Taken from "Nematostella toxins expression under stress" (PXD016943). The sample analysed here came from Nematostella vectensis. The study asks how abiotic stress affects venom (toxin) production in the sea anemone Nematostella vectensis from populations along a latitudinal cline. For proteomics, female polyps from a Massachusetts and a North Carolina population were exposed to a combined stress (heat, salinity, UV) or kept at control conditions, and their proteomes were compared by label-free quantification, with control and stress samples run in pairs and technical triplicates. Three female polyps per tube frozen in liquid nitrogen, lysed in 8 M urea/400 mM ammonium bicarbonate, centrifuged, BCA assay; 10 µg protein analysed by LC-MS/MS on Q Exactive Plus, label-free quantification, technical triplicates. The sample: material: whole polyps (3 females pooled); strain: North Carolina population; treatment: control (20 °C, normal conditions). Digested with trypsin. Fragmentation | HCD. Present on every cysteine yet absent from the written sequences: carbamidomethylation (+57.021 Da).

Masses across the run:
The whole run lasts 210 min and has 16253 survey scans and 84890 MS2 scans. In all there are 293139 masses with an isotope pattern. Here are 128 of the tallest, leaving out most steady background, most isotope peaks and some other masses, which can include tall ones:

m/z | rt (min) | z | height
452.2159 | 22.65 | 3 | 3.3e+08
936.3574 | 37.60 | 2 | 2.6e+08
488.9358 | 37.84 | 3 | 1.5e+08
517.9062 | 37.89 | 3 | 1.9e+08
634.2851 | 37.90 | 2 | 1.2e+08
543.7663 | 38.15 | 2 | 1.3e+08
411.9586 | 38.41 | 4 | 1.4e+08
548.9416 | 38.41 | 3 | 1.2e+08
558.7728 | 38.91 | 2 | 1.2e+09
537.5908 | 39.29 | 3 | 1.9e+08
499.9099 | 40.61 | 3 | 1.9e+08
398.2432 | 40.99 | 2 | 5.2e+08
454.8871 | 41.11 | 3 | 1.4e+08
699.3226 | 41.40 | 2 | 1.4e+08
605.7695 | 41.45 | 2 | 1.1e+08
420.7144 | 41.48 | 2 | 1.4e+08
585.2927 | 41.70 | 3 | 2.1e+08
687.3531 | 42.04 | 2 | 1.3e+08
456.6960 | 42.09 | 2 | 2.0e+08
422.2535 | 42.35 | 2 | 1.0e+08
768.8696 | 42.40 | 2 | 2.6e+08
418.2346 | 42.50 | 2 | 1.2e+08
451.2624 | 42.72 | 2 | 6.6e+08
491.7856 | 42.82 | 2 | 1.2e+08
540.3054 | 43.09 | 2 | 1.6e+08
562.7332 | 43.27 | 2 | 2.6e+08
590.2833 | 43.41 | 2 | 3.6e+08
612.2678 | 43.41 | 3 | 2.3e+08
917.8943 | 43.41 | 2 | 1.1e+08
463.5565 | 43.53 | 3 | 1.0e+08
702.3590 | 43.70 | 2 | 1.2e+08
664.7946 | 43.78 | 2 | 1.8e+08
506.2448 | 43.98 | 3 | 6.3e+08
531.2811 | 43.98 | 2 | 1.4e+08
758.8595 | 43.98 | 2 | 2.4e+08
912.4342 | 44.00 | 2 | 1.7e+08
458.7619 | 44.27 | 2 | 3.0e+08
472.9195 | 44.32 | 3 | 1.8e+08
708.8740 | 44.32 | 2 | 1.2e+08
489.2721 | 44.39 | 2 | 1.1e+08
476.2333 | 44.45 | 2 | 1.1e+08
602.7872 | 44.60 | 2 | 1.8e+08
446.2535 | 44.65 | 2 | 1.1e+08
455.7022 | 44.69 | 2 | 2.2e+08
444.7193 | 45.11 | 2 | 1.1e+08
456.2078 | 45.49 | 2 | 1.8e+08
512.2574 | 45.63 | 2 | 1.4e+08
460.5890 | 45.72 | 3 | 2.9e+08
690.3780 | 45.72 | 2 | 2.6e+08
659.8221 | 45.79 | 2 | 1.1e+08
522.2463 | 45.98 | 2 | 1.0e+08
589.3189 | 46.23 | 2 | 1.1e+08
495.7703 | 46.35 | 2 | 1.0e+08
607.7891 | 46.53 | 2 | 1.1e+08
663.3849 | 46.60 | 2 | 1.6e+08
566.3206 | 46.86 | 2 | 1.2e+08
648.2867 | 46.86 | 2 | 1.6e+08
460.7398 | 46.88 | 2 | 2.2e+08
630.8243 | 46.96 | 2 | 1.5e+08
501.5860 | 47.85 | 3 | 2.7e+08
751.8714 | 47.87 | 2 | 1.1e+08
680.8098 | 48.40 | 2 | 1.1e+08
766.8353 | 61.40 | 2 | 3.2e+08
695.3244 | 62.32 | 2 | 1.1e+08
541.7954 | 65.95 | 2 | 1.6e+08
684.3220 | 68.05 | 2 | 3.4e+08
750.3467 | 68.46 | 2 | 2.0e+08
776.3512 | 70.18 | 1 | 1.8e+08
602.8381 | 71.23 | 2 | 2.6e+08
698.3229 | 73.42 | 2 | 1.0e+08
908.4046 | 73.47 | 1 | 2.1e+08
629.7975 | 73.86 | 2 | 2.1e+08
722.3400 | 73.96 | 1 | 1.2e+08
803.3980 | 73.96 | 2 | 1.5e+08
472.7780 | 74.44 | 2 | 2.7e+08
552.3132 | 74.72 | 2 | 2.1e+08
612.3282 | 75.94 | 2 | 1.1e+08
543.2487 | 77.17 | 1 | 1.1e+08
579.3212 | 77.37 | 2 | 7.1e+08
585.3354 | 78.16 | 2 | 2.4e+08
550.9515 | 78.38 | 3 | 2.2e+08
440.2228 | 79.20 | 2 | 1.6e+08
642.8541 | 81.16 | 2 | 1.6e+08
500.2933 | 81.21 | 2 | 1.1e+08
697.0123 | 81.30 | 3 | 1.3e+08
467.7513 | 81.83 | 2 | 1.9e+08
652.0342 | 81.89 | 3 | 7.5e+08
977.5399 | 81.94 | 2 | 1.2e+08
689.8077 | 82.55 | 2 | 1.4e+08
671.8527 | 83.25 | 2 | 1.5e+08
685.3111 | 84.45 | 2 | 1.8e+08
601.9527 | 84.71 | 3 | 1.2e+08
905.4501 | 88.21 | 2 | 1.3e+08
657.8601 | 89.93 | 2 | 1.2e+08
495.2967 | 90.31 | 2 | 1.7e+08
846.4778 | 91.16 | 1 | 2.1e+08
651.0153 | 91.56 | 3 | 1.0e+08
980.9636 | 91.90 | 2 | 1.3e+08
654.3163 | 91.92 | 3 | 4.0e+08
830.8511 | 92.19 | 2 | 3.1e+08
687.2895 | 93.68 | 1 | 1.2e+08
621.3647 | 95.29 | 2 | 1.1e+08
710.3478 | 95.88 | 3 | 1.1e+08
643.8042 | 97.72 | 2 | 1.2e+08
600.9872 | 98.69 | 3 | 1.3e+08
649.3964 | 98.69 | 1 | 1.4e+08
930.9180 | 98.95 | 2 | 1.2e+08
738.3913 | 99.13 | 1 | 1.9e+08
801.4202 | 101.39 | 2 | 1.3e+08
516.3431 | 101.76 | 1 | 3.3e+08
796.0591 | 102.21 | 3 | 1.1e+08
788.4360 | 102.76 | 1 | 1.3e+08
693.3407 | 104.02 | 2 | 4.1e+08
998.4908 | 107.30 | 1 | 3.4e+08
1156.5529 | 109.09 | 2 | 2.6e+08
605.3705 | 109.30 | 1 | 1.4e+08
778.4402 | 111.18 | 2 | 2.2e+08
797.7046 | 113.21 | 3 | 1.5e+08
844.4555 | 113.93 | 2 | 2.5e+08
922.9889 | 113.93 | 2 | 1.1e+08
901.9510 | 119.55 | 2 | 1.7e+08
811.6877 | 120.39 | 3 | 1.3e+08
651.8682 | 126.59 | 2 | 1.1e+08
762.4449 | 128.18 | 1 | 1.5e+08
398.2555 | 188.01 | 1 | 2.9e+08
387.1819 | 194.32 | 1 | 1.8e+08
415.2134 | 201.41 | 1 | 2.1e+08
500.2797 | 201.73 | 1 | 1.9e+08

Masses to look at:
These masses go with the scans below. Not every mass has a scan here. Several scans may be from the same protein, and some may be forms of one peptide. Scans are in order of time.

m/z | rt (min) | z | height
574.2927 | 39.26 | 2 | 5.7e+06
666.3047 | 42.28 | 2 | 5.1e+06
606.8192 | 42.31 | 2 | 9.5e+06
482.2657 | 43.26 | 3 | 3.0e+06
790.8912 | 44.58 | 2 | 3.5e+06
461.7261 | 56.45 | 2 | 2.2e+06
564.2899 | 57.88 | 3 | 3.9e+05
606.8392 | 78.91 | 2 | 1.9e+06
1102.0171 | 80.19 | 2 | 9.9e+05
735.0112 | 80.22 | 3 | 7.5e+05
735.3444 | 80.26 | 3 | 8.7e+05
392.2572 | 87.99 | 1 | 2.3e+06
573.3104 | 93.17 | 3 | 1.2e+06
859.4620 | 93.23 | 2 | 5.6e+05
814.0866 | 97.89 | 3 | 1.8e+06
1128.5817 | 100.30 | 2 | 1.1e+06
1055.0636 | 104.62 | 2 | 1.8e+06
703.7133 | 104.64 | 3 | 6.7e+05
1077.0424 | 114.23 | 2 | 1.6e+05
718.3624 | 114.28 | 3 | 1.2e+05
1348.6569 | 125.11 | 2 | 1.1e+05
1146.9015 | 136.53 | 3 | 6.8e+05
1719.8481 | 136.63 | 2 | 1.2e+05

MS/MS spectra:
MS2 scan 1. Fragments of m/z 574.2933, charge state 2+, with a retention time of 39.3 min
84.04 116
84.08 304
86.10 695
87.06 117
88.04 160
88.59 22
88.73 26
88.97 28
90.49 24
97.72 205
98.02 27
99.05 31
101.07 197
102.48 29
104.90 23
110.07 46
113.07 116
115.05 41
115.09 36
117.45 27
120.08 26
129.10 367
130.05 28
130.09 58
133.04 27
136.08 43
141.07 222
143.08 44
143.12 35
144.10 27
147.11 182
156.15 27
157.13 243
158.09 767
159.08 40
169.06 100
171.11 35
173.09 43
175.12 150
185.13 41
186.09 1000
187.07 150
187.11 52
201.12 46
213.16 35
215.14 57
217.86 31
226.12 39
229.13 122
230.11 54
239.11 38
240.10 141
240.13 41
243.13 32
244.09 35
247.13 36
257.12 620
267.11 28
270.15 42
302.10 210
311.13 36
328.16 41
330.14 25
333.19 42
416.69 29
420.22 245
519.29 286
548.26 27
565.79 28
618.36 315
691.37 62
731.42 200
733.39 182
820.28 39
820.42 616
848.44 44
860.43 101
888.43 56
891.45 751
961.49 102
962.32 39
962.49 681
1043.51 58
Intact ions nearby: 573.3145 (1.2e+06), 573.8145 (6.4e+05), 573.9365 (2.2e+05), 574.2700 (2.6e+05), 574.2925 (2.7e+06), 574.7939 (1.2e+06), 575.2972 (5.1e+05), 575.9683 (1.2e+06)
Best candidate: NAAASDVVSASR
Estimated confidence: 99%
Runners-up: none found
From: Talin (NEMVEDRAFT_v1g159935, A7RL15)
Fragment annotation:
* 87.06 = a1
* 88.04 = Imm-D
* 115.09 = int. AA-CO
* 141.07 = int. AS-H2O
* 143.08 = int. AA
* 158.09 = a2
* 159.08 = int. AS
* 169.06 = b2-NH3
* 175.12 = y1
* 186.09 = b2
* 187.11 = int. VS
* 229.13 = a3
* 230.11 = int. AAS
* 239.11 = b3-H2O
* 240.10 = b3-NH3
* 257.12 = b3
* 311.13 = b4-NH3
* 328.16 = b4
* 333.19 = y3
* 420.22 = y4
* 519.29 = y5
* 618.36 = y6
* 733.39 = y7
* 820.42 = y8
* 891.45 = y9
* 962.49 = y10

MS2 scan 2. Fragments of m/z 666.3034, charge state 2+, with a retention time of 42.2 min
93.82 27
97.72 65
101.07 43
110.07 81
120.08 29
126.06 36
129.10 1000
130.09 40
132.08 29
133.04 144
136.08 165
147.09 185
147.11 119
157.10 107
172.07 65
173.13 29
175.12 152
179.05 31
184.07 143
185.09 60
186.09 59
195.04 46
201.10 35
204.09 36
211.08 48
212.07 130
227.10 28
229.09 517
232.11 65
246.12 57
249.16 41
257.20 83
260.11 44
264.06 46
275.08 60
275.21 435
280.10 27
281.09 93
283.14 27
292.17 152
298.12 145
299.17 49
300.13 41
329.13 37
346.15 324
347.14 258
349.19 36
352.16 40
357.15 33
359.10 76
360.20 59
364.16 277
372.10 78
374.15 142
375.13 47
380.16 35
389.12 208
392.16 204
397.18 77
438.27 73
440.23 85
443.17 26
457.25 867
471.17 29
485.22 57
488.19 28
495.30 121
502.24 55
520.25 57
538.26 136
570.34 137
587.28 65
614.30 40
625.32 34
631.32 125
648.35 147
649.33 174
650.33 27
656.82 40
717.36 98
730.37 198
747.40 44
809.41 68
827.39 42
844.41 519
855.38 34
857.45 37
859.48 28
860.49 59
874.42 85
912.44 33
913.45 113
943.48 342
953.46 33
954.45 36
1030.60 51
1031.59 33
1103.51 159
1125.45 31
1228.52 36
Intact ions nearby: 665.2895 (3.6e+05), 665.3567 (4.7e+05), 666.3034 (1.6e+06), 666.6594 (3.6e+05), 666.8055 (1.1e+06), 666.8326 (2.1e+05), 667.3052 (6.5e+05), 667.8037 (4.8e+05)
Best candidate: NNCVNCLPGQR
Estimated confidence: 99%
Runners-up: none found
From: Talin (NEMVEDRAFT_v1g159935, A7RL15)
Fragment annotation:
* 101.07 = Imm-Q
* 133.04 = Imm-C(cam)
* 175.12 = y1
* 201.10 = a2
* 211.08 = b2-H2O
* 212.07 = b2-NH3
* 229.09 = b2
* 283.14 = int. PGQ
* 360.20 = y3
* 372.10 = b3-NH3
* 374.15 = int. NCV
* 389.12 = b3
* 440.23 = y4-NH3
* 457.25 = y4
* 471.17 = b4-NH3
* 485.22 = int. NCLP
* 488.19 = b4
* 570.34 = y5
* 730.37 = y6
* 827.39 = y7-NH3
* 844.41 = y7
* 943.48 = y8
* 1103.51 = y9

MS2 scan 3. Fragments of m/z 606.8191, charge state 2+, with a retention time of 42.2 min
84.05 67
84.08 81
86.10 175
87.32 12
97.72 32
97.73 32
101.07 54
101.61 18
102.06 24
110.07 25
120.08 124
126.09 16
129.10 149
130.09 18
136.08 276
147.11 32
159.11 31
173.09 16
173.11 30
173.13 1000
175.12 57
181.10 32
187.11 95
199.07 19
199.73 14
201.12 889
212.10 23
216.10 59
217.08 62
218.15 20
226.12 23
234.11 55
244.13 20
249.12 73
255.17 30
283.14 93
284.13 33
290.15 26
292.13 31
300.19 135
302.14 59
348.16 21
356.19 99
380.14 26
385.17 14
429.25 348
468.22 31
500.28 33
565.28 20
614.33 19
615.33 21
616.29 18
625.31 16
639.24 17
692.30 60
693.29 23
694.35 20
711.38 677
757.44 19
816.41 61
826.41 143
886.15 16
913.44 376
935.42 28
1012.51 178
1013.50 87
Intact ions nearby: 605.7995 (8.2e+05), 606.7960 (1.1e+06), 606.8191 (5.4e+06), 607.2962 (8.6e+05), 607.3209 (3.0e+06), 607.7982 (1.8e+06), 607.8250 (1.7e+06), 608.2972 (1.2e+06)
Best candidate: SLVSDPNAPNAK
Estimated confidence: 99%
Runners-up: none found
From: Talin (NEMVEDRAFT_v1g159935, A7RL15)
Fragment annotation:
* 84.08 = Imm-K-NH3
* 86.10 = Imm-L/I
* 129.10 = y1-H2O
* 130.09 = y1-NH3
* 147.11 = y1
* 159.11 = int. VS-CO
* 173.13 = a2
* 187.11 = int. VS
* 201.12 = b2
* 212.10 = int. PN
* 218.15 = y2
* 283.14 = int. PNA
* 284.13 = int. VSD-H2O
* 300.19 = b3
* 302.14 = int. VSD
* 356.19 = y7++
* 429.25 = y4
* 500.28 = y5
* 565.28 = int. PNAPNA
* 614.33 = y6
* 694.35 = y7-NH3
* 711.38 = y7
* 826.41 = y8
* 913.44 = y9
* 1012.51 = y10

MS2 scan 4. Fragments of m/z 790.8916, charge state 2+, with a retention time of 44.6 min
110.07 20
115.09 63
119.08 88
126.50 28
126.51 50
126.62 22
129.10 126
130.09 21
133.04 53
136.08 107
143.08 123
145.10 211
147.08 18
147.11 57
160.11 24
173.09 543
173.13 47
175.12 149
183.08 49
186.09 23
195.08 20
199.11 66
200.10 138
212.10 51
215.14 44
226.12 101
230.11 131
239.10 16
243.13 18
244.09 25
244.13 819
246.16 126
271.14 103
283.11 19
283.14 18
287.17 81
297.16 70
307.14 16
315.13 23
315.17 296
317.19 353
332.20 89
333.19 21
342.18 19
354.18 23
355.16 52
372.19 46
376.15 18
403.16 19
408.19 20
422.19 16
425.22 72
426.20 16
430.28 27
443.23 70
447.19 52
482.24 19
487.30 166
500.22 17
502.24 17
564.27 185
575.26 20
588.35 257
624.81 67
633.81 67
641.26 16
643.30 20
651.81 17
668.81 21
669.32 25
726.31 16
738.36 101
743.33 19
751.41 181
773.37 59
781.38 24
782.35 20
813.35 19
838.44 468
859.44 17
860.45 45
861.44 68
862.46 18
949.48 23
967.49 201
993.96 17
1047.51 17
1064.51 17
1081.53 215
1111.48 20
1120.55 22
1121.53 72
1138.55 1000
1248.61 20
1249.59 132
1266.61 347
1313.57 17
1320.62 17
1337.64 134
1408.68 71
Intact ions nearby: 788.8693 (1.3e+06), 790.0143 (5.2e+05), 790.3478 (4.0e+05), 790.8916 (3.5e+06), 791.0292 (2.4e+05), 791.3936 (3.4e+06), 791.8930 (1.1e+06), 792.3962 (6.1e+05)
Best candidate: TAAAQGNESYTGIAAR
Estimated confidence: 99%
Runners-up: none found
From: Talin (NEMVEDRAFT_v1g159935, A7RL15)
Fragment annotation:
* 115.09 = int. AA-CO
* 136.08 = Imm-Y
* 143.08 = int. AA
* 145.10 = a2
* 173.09 = b2
* 175.12 = y1
* 186.09 = int. QG
* 200.10 = int. AQ
* 226.12 = b3-H2O
* 244.09 = int. NE
* 244.13 = b3
* 246.16 = y2
* 271.14 = int. AAQ
* 287.17 = a4
* 297.16 = b4-H2O
* 315.17 = b4
* 317.19 = y3
* 342.18 = int. AAAQ
* 425.22 = b5-H2O
* 426.20 = b5-NH3
* 430.28 = y4
* 443.23 = b5
* 482.24 = b6-H2O
* 487.30 = y5
* 588.35 = y6
* 624.81 = y12-H2O++
* 633.81 = y12++
* 726.31 = b8-NH3
* 743.33 = b8
* 751.41 = y7
* 813.35 = b9-NH3
* 838.44 = y8
* 949.48 = y9-H2O
* 967.49 = y9
* 1064.51 = y10-NH3
* 1081.53 = y10
* 1120.55 = y11-H2O
* 1121.53 = y11-NH3
* 1138.55 = y11
* 1248.61 = y12-H2O
* 1249.59 = y12-NH3
* 1266.61 = y12
* 1320.62 = y13-NH3
* 1337.64 = y13
* 1408.68 = y14

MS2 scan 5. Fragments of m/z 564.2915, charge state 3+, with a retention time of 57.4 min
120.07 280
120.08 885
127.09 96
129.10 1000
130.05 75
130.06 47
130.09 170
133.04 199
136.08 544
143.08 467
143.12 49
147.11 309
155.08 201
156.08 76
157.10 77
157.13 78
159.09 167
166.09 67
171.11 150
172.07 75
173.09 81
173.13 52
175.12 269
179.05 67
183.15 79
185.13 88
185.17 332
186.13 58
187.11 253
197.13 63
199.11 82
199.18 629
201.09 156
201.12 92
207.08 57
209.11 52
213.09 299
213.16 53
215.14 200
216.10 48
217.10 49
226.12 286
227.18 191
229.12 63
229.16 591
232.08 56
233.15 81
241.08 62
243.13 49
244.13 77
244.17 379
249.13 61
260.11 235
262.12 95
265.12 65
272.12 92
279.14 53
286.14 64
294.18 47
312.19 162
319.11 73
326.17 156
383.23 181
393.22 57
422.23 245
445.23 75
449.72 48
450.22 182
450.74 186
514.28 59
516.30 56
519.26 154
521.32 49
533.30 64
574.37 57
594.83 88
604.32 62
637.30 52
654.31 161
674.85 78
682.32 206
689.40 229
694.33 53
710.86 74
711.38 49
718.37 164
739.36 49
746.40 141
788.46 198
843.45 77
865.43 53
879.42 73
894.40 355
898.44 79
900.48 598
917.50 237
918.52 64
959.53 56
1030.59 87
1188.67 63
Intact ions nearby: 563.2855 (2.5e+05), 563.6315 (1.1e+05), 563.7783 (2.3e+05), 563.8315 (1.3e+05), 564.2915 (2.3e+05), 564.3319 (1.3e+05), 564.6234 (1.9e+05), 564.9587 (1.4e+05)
Best candidate: AAEACGTLEVDSALKR
Estimated confidence: 99%
Runners-up: none found
From: Talin (NEMVEDRAFT_v1g159935, A7RL15)
Fragment annotation:
* 133.04 = Imm-C(cam)
* 143.08 = b2
* 175.12 = y1
* 244.13 = a3
* 244.17 = y4++
* 272.12 = b3
* 450.74 = y8-NH3++
* 574.37 = y5
* 594.83 = y11++
* 674.85 = y12++
* 689.40 = y6
* 788.46 = y7
* 900.48 = y8-NH3
* 917.50 = y8
* 1030.59 = y9
* 1188.67 = y11

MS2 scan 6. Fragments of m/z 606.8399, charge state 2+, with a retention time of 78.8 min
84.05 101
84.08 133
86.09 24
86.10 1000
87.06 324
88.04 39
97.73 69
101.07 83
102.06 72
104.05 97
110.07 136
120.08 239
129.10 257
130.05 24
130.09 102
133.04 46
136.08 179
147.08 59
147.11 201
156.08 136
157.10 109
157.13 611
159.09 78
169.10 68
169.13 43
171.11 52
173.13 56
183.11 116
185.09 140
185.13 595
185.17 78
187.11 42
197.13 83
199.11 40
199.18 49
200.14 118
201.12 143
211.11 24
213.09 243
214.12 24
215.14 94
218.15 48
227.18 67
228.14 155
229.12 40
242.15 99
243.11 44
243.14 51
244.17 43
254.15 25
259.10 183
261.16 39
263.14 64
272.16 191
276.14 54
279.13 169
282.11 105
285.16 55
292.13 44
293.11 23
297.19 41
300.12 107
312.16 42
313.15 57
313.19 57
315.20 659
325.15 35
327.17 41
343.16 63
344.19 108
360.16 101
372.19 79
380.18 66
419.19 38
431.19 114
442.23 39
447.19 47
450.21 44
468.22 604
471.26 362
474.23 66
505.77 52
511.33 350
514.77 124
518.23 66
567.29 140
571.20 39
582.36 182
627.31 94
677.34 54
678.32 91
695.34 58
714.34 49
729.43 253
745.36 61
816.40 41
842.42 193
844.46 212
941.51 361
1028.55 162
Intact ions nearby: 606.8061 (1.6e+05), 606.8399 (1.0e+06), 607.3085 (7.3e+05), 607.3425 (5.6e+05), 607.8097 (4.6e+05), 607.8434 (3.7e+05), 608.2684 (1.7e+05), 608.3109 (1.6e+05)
Best candidate: ALSPDFAPVPAK
Estimated confidence: 99%
Runners-up: none found
From: Talin (NEMVEDRAFT_v1g159935, A7RL15)
Fragment annotation:
* 84.08 = Imm-K-NH3
* 86.10 = Imm-L/I
* 88.04 = Imm-D
* 120.08 = Imm-F
* 129.10 = y1-H2O
* 130.09 = y1-NH3
* 147.11 = y1
* 157.10 = int. SP-CO
* 157.13 = a2
* 169.10 = int. AP
* 169.13 = int. PV-CO
* 185.09 = int. SP
* 185.13 = b2
* 197.13 = int. PV
* 200.14 = y2-H2O
* 201.12 = y2-NH3
* 213.09 = int. PD
* 218.15 = y2
* 244.17 = a3
* 254.15 = b3-H2O
* 272.16 = b3
* 282.11 = int. SPD-H2O
* 297.19 = y3-H2O
* 300.12 = int. SPD
* 315.20 = y3
* 360.16 = int. PDF
* 431.19 = int. PDFA
* 447.19 = int. SPDF
* 471.26 = y9++
* 505.77 = y10-H2O++
* 511.33 = y5
* 514.77 = y10++
* 582.36 = y6
* 627.31 = int. PDFAPV
* 729.43 = y7
* 844.46 = y8
* 941.51 = y9
* 1028.55 = y10

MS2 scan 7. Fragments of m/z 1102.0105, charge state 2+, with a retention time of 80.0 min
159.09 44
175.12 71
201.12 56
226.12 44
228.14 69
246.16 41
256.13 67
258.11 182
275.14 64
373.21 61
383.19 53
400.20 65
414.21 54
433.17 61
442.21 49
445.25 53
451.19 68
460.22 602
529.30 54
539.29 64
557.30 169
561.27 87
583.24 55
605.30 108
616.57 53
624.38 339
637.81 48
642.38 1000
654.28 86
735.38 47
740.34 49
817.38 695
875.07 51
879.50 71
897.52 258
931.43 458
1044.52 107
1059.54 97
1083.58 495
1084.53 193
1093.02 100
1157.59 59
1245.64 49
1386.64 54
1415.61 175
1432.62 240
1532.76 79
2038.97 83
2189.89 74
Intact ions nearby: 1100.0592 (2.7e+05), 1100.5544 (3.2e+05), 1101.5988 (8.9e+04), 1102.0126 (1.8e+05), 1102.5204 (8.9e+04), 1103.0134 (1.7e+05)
Best candidate: QEINDACQSLLNPDSSQQR
Estimated confidence: 90%
Runners-up: none found
From: Talin (NEMVEDRAFT_v1g159935, A7RL15)
Fragment annotation:
* 175.12 = y1
* 258.11 = b2
* 414.21 = y3-NH3
* 583.24 = b5-NH3
* 605.30 = y5
* 654.28 = b6-NH3
* 817.38 = y7
* 931.43 = y8
* 1044.52 = y9
* 1093.02 = parent-H2O++
* 1157.59 = y10
* 1386.64 = b12

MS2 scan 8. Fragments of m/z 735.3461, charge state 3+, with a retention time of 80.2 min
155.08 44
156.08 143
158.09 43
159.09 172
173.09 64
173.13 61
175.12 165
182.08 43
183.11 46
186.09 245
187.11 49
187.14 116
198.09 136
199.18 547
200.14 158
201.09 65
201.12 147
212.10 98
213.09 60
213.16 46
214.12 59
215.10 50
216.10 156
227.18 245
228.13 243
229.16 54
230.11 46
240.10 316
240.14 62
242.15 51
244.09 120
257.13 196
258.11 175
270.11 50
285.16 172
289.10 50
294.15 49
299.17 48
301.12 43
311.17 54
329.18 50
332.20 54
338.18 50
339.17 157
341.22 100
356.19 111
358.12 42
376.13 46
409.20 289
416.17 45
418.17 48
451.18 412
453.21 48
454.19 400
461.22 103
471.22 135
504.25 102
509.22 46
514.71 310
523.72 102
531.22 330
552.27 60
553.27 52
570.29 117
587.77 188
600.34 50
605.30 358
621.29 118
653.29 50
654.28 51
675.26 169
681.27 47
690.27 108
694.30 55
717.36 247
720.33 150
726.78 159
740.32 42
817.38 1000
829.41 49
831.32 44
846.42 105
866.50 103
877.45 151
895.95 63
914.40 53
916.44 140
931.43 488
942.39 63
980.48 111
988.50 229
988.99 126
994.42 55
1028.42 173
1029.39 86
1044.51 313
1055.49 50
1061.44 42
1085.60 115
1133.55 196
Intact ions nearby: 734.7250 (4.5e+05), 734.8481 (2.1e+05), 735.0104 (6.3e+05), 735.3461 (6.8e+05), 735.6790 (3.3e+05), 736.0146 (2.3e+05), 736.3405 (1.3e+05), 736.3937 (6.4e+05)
Best candidate: QEINDACQSLLNPDSSQQR picked at isotope +1
Estimated confidence: 90%
Runners-up: none found
From: Talin (NEMVEDRAFT_v1g159935, A7RL15)
Fragment annotation:
* 158.09 = y1-NH3
* 175.12 = y1
* 230.11 = a2
* 240.10 = b2-H2O
* 258.11 = b2
* 294.15 = y5-H2O++
* 301.12 = int. NDA
* 311.17 = int. QSL-H2O
* 329.18 = int. QSL
* 341.22 = int. LLN
* 376.13 = int. CQS
* 409.20 = y7++
* 570.29 = y10-H2O++
* 605.30 = y5
* 653.29 = b6-H2O
* 654.28 = b6-H2O M+1
* 720.33 = y6
* 817.38 = y7
* 914.40 = y8-NH3
* 931.43 = y8
* 1028.42 = b9-H2O
* 1029.39 = b9-NH3
* 1044.51 = y9

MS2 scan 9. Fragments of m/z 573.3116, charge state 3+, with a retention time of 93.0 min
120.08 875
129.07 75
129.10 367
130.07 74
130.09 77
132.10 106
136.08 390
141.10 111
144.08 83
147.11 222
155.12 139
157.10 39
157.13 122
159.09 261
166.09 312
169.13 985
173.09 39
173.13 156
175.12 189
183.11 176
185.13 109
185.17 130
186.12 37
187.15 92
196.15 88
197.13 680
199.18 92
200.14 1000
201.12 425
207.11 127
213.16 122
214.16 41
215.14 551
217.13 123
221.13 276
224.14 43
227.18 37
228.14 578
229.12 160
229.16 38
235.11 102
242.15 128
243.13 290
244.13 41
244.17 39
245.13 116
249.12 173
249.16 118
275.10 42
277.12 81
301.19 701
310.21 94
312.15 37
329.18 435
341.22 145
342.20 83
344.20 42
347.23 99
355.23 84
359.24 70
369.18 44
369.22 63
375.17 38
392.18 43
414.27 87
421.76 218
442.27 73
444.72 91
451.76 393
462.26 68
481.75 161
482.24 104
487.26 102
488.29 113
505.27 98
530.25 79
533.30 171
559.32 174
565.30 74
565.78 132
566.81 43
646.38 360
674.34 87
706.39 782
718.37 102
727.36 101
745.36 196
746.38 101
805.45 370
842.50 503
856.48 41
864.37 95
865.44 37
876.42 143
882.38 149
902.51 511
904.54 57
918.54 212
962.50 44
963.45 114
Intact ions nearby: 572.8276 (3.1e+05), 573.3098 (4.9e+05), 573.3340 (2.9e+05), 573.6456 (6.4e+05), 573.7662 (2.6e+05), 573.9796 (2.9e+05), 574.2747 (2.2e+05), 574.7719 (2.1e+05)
Best candidate: SKDLTEAMPVIADSIK
Estimated confidence: 90%
Runners-up: none found
From: Talin (NEMVEDRAFT_v1g159935, A7RL15)
Fragment annotation:
* 129.10 = y1-H2O
* 130.09 = y1-NH3
* 147.11 = y1
* 166.09 = b3++
* 347.23 = y3
* 421.76 = y8++
* 462.26 = y4
* 533.30 = y5
* 646.38 = y6
* 674.34 = b6
* 727.36 = b7-H2O
* 842.50 = y8
* 876.42 = b8

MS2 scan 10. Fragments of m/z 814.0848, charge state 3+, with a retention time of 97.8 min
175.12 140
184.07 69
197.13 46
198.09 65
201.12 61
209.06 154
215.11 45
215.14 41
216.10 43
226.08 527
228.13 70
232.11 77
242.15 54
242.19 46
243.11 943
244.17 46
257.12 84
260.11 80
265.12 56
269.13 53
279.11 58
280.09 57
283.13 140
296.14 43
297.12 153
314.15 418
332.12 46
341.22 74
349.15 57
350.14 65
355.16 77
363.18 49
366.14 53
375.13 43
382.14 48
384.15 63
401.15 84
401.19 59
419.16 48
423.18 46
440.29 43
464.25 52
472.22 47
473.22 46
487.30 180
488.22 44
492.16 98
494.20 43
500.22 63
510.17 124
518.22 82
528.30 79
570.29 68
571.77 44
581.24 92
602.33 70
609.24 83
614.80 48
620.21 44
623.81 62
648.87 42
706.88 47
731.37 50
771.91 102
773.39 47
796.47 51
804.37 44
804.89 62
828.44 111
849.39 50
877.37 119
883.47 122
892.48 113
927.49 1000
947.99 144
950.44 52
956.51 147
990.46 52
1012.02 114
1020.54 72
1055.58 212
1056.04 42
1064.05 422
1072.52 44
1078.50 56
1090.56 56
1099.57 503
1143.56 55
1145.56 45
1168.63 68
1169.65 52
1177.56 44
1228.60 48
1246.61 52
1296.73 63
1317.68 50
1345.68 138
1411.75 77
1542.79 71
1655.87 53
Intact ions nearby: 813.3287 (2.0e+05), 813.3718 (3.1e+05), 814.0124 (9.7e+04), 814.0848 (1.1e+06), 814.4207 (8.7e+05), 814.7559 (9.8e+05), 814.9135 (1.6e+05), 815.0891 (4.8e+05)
Best candidate: NQASQQQLMDQLKPVEDQIAR
Estimated confidence: 99%
Runners-up: none found
From: Talin (NEMVEDRAFT_v1g159935, A7RL15)
Fragment annotation:
* 175.12 = y1
* 197.13 = int. PV
* 198.09 = int. SQ-H2O
* 215.11 = a2
* 216.10 = int. SQ
* 226.08 = b2-NH3
* 242.15 = int. QL
* 242.19 = int. LK
* 243.11 = b2
* 257.12 = int. QQ
* 296.14 = b3-H2O
* 297.12 = b3-NH3
* 314.15 = b3
* 375.13 = int. MDQ
* 384.15 = b4-NH3
* 401.19 = b4
* 464.25 = y8++
* 487.30 = y4
* 488.22 = int. QLMD
* 528.30 = y9++
* 602.33 = y5
* 648.87 = y11++
* 731.37 = y6
* 771.91 = y13++
* 828.44 = y14++
* 883.47 = y15-H2O++
* 892.48 = y15++
* 927.49 = y8
* 947.99 = y16-NH3++
* 956.51 = y16++
* 1012.02 = y17-NH3++
* 1020.54 = y17++
* 1055.58 = y9
* 1064.05 = y18++
* 1090.56 = y19-H2O++
* 1099.57 = y19++
* 1296.73 = y11
* 1411.75 = y12
* 1542.79 = y13
* 1655.87 = y14

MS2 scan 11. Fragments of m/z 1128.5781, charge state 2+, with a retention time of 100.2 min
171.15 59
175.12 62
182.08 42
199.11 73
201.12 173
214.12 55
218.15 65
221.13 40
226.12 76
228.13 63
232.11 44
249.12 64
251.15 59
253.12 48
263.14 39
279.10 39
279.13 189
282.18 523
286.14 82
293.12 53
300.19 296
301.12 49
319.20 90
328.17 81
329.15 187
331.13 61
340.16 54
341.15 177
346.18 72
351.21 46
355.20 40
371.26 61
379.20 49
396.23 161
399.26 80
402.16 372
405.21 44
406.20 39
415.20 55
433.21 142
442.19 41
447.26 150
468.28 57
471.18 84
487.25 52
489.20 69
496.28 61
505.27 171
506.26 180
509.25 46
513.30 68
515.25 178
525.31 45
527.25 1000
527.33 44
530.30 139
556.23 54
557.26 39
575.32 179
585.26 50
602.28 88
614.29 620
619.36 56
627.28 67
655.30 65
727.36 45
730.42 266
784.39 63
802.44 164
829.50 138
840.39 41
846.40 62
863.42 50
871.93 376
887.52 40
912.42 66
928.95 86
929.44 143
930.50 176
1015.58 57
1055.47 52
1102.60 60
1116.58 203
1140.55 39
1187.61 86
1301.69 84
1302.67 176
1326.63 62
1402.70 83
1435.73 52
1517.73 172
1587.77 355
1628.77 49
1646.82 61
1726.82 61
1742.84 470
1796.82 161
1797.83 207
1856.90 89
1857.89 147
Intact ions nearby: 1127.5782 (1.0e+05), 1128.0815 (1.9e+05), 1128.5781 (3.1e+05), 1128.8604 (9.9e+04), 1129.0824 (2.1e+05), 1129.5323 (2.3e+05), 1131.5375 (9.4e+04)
Best candidate: LSVVN[+0.9840]PQDTNAWQNLQQTAK
Estimated confidence: 70%
Runners-up: LSVVNPQDTNAWQNLQQTAK picked at isotope +1, probability 25%
From: Talin (NEMVEDRAFT_v1g159935, A7RL15)
Fragment annotation (first sequence):
* 201.12 = b2
* 218.15 = y2
* 282.18 = b3-H2O
* 300.19 = b3
* 319.20 = y3
* 331.13 = int. DTN
* 341.15 = int. N[+0.9840]PQ
* 371.26 = a4
* 399.26 = b4
* 402.16 = int. DTNA
* 442.19 = int. PQDT
* 447.26 = y4
* 496.28 = b5-H2O
* 575.32 = y5
* 802.44 = y7
* 863.42 = y15-NH3++
* 871.93 = y15++
* 929.44 = y16++
* 930.50 = y8
* 1116.58 = y9
* 1140.55 = b11
* 1187.61 = y10
* 1326.63 = b12
* 1402.70 = y12
* 1517.73 = y13
* 1628.77 = y14-NH3
* 1742.84 = y15
* 1857.89 = y16

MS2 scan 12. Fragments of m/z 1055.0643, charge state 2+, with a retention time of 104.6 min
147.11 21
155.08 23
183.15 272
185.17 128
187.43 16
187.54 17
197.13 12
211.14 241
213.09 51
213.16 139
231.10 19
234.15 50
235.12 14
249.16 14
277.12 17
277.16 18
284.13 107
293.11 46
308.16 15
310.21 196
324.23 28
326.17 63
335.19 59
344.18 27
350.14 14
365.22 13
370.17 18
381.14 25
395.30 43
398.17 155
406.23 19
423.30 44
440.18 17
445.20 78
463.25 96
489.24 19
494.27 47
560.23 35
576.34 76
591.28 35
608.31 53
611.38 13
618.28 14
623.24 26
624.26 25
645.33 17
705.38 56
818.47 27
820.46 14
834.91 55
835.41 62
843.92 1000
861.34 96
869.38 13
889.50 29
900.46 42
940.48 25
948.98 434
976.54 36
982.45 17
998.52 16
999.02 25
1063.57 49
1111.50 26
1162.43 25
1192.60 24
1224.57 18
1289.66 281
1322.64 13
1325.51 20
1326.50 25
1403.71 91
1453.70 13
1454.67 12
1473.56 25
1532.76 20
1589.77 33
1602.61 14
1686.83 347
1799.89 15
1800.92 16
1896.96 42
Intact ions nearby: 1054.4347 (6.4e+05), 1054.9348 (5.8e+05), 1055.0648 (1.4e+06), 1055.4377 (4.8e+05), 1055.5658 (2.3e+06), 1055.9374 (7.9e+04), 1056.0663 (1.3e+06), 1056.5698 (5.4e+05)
Best candidate: LVPLPGENPESSALELGATSK
Estimated confidence: 99%
Runners-up: none found
From: Talin (NEMVEDRAFT_v1g159935, A7RL15)
Fragment annotation:
* 147.11 = y1
* 155.08 = int. PG
* 183.15 = int. PL-CO
* 185.17 = a2
* 197.13 = int. VP
* 211.14 = int. PL
* 213.16 = b2
* 234.15 = y2
* 284.13 = int. PGE
* 310.21 = b3
* 335.19 = y3
* 365.22 = int. PLPG
* 395.30 = a4
* 398.17 = int. PGEN
* 406.23 = y4
* 423.30 = b4
* 463.25 = y5
* 494.27 = int. PLPGE
* 576.34 = y6
* 608.31 = int. PLPGEN
* 645.33 = y13++
* 705.38 = y7
* 818.47 = y8
* 820.46 = b8
* 834.91 = y17-H2O++
* 835.41 = y17-NH3++
* 843.92 = y17++
* 889.50 = y9
* 900.46 = y18++
* 940.48 = y19-NH3++
* 948.98 = y19++
* 976.54 = y10
* 998.52 = y20++
* 1063.57 = y11
* 1289.66 = y13
* 1403.71 = y14
* 1532.76 = y15
* 1589.77 = y16
* 1686.83 = y17
* 1799.89 = y18
* 1896.96 = y19

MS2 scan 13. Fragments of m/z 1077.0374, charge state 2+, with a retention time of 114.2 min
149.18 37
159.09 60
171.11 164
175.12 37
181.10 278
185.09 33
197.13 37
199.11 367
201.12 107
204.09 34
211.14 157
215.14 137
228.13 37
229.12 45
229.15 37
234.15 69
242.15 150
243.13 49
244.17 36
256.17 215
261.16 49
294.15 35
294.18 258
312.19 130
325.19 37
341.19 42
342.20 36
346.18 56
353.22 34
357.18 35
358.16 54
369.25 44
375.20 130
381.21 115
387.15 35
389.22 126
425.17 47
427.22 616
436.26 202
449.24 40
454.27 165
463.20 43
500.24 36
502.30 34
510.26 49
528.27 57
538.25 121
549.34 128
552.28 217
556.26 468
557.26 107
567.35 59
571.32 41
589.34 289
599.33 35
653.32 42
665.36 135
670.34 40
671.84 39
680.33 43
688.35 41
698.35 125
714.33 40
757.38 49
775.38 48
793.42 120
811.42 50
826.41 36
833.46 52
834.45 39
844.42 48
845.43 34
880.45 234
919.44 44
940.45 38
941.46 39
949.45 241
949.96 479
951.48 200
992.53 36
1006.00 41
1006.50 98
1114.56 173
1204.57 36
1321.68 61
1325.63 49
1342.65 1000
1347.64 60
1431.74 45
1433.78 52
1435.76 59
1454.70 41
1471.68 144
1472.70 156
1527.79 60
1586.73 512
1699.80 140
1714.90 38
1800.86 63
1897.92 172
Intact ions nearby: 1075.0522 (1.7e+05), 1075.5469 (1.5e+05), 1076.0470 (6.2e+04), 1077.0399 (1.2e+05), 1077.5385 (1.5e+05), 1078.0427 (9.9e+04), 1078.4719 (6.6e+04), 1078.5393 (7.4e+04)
Best candidate: AALPTIDEPMYASQLGNFSK
Estimated confidence: 99%
Runners-up: none found
From: Talin (NEMVEDRAFT_v1g159935, A7RL15)
Fragment annotation:
* 171.11 = int. LG
* 181.10 = int. PT-H2O
* 197.13 = int. TI-H2O
* 199.11 = int. PT
* 201.12 = int. ID-CO
* 211.14 = int. LP
* 215.14 = int. TI
* 229.12 = int. ID
* 234.15 = y2
* 242.15 = int. QL
* 256.17 = b3
* 294.18 = int. LPT-H2O
* 312.19 = int. LPT
* 353.22 = b4
* 358.16 = int. IDE
* 381.21 = y3
* 427.22 = int. PTID
* 436.26 = b5-H2O
* 454.27 = b5
* 463.20 = int. PMYA
* 549.34 = b6-H2O
* 552.28 = y5
* 556.26 = int. PTIDE
* 567.35 = b6
* 665.36 = y6
* 671.84 = y12++
* 793.42 = y7
* 811.42 = b8
* 880.45 = y8
* 940.45 = y17-H2O++
* 949.45 = y17++
* 951.48 = y9
* 1006.00 = y18++
* 1114.56 = y10
* 1325.63 = y12-NH3
* 1342.65 = y12
* 1471.68 = y13
* 1472.70 = y13 M+1
* 1586.73 = y14
* 1699.80 = y15
* 1800.86 = y16
* 1897.92 = y17

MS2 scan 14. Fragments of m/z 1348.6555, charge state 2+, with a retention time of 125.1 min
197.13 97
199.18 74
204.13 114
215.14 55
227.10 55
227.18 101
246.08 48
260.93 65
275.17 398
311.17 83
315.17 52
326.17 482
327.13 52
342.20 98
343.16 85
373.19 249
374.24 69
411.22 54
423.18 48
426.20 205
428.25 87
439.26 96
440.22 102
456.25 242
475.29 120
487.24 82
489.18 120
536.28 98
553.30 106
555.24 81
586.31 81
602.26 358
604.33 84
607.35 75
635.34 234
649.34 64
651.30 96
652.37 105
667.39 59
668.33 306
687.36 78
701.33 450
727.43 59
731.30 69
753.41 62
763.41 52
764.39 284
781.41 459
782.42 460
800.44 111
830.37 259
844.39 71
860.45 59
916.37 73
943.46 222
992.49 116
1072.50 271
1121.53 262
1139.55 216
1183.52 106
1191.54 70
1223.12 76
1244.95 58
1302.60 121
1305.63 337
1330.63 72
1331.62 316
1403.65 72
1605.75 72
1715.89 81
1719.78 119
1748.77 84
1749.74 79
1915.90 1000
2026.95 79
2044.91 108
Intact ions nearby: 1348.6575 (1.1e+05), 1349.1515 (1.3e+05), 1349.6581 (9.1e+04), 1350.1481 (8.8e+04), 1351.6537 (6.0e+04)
Best candidate: ILDNPVEPVNDSTYFDCLETVAGK
Estimated confidence: 99%
Runners-up: none found
From: Talin (NEMVEDRAFT_v1g159935, A7RL15)
Fragment annotation:
* 197.13 = int. PV
* 199.18 = a2
* 204.13 = y2
* 227.10 = int. EP
* 227.18 = b2
* 275.17 = y3
* 311.17 = int. NPV
* 326.17 = int. PVE
* 327.13 = int. DNP
* 342.20 = b3
* 343.16 = int. LDN
* 374.24 = y4
* 426.20 = int. DNPV
* 428.25 = a4
* 440.22 = int. LDNP
* 456.25 = b4
* 475.29 = y5
* 536.28 = b5-NH3
* 553.30 = b5
* 586.31 = y6-H2O
* 604.33 = y6
* 635.34 = b6-NH3
* 652.37 = b6
* 753.41 = a7
* 763.41 = b7-H2O
* 764.39 = b7-NH3
* 781.41 = b7
* 782.42 = b7 M+1
* 860.45 = b8-H2O
* 992.49 = y9
* 1072.50 = y19++
* 1121.53 = y10-H2O
* 1139.55 = y10
* 1302.60 = y11
* 1403.65 = y12
* 1719.78 = y15
* 1915.90 = y17
* 2044.91 = y18

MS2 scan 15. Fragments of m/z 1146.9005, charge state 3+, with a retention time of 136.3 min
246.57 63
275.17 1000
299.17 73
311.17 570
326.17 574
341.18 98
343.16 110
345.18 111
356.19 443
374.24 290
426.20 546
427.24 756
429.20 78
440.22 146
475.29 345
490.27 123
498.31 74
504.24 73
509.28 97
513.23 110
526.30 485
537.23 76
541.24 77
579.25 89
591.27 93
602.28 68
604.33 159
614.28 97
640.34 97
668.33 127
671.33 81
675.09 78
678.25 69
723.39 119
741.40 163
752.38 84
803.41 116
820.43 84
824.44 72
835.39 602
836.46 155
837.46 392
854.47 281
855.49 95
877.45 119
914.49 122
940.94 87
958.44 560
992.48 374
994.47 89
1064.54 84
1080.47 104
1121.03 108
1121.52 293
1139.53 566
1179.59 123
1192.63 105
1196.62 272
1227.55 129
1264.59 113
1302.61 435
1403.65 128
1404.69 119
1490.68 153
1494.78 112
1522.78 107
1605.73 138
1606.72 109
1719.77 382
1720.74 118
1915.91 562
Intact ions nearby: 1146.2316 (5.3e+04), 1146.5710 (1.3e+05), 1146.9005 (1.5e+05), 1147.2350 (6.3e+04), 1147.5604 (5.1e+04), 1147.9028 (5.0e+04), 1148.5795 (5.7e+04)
Best candidate: NIQAVNTILDNPVEPVNDSTYFDCLETVAGK picked at isotope +2
Estimated confidence: 98%
Runners-up: none found
From: Talin (NEMVEDRAFT_v1g159935, A7RL15)
Fragment annotation:
* 275.17 = y3
* 299.17 = int. QAV
* 311.17 = int. NPV
* 326.17 = int. PVE
* 343.16 = int. LDN
* 356.19 = b3
* 374.24 = y4
* 426.20 = int. DNPV
* 427.24 = b4
* 440.22 = int. LDNP
* 475.29 = y5
* 498.31 = a5
* 509.28 = b5-NH3
* 513.23 = int. PVNDS
* 526.30 = b5
* 604.33 = y6
* 614.28 = int. PVNDST
* 640.34 = b6
* 723.39 = b7-H2O
* 741.40 = b7
* 836.46 = b8-H2O
* 837.46 = b8-NH3
* 854.47 = b8
* 877.45 = y8
* 958.44 = y17++
* 992.48 = y9
* 1121.03 = y20++
* 1121.52 = y10-H2O
* 1139.53 = y10
* 1179.59 = b11-NH3
* 1196.62 = b11
* 1302.61 = y11
* 1403.65 = y12
* 1490.68 = y13
* 1605.73 = y14
* 1719.77 = y15

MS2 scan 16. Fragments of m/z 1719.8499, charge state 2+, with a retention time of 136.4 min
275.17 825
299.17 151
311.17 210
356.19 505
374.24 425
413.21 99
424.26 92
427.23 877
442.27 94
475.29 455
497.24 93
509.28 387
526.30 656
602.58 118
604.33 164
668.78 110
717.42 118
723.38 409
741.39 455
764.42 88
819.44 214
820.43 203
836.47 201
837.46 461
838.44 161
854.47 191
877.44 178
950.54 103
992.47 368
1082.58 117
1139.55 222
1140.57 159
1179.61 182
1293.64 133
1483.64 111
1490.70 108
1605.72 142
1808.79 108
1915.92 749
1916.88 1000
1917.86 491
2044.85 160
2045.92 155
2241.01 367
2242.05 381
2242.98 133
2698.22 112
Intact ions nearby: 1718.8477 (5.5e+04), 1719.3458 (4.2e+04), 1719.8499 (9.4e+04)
Best candidate: NIQAVNTILDNPVEPVN[+0.9840]DSTYFDCLETVAGK picked at isotope +1
Estimated confidence: 85%
Runners-up: NIQAVNTILDNPVEPVNDSTYFDCLETVAGK picked at isotope +2, probability 5%
From: Talin (NEMVEDRAFT_v1g159935, A7RL15)
Fragment annotation (first sequence):
* 275.17 = y3
* 299.17 = int. QAV
* 311.17 = int. NPV
* 356.19 = b3
* 374.24 = y4
* 427.23 = b4
* 442.27 = int. NTIL
* 475.29 = y5
* 509.28 = b5-NH3
* 526.30 = b5
* 604.33 = y6
* 717.42 = y7
* 723.38 = b7-H2O
* 741.39 = b7
* 836.47 = b8-H2O
* 837.46 = b8-NH3
* 854.47 = b8
* 877.44 = y8
* 950.54 = b9-NH3
* 992.47 = y9
* 1082.58 = b10
* 1139.55 = y10
* 1179.61 = b11-NH3
* 1490.70 = y13
* 1605.72 = y14
* 1916.88 = y17
* 2045.92 = y18
* 2242.05 = y20

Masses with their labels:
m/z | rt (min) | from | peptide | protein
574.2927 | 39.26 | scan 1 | NAAASDVVSASR | Talin (A7RL15)
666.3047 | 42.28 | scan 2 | NNCVNCLPGQR | Talin (A7RL15)
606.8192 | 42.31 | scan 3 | SLVSDPNAPNAK | Talin (A7RL15)
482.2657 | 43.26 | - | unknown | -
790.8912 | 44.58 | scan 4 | TAAAQGNESYTGIAAR | Talin (A7RL15)
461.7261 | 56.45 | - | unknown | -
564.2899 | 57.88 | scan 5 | AAEACGTLEVDSALKR | Talin (A7RL15)
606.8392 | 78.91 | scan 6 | ALSPDFAPVPAK | Talin (A7RL15)
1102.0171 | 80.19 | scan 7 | QEINDACQSLLNPDSSQQR | Talin (A7RL15)
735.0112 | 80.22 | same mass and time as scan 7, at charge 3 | QEINDACQSLLNPDSSQQR | Talin (A7RL15)
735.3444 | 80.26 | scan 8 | QEINDACQSLLNPDSSQQR picked at isotope +1 | Talin (A7RL15)
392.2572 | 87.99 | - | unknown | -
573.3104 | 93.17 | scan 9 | SKDLTEAMPVIADSIK | Talin (A7RL15)
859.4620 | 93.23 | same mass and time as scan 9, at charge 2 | SKDLTEAMPVIADSIK | Talin (A7RL15)
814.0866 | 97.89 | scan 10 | NQASQQQLMDQLKPVEDQIAR | Talin (A7RL15)
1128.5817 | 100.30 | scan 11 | LSVVN[+0.9840]PQDTNAWQNLQQTAK (uncertain) | Talin (A7RL15)
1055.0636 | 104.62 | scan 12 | LVPLPGENPESSALELGATSK | Talin (A7RL15)
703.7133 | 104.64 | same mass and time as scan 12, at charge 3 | LVPLPGENPESSALELGATSK | Talin (A7RL15)
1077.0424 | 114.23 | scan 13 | AALPTIDEPMYASQLGNFSK | Talin (A7RL15)
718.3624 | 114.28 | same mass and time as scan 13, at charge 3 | AALPTIDEPMYASQLGNFSK | Talin (A7RL15)
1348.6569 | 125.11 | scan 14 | ILDNPVEPVNDSTYFDCLETVAGK | Talin (A7RL15)
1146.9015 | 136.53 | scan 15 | NIQAVNTILDNPVEPVNDSTYFDCLETVAGK picked at isotope +2 | Talin (A7RL15)
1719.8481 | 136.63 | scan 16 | NIQAVNTILDNPVEPVN[+0.9840]DSTYFDCLETVAGK picked at isotope +1 | Talin (A7RL15)

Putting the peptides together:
- Scans 1, 2, 3, 4, 5, 6, 7, 8, 9, 10, 11, 12, 13, 14, 15 and 16: 14 peptides of Talin (NEMVEDRAFT_v1g159935, A7RL15). These scans cover residues 961-981, 1022-1041, 1057-1072, 1092-1112, 1123-1138, 1213-1223, 1266-1277, 1337-1348, 1385-1431, 1488-1506, 1592-1603 and 1635-1654 of its 2506 residues.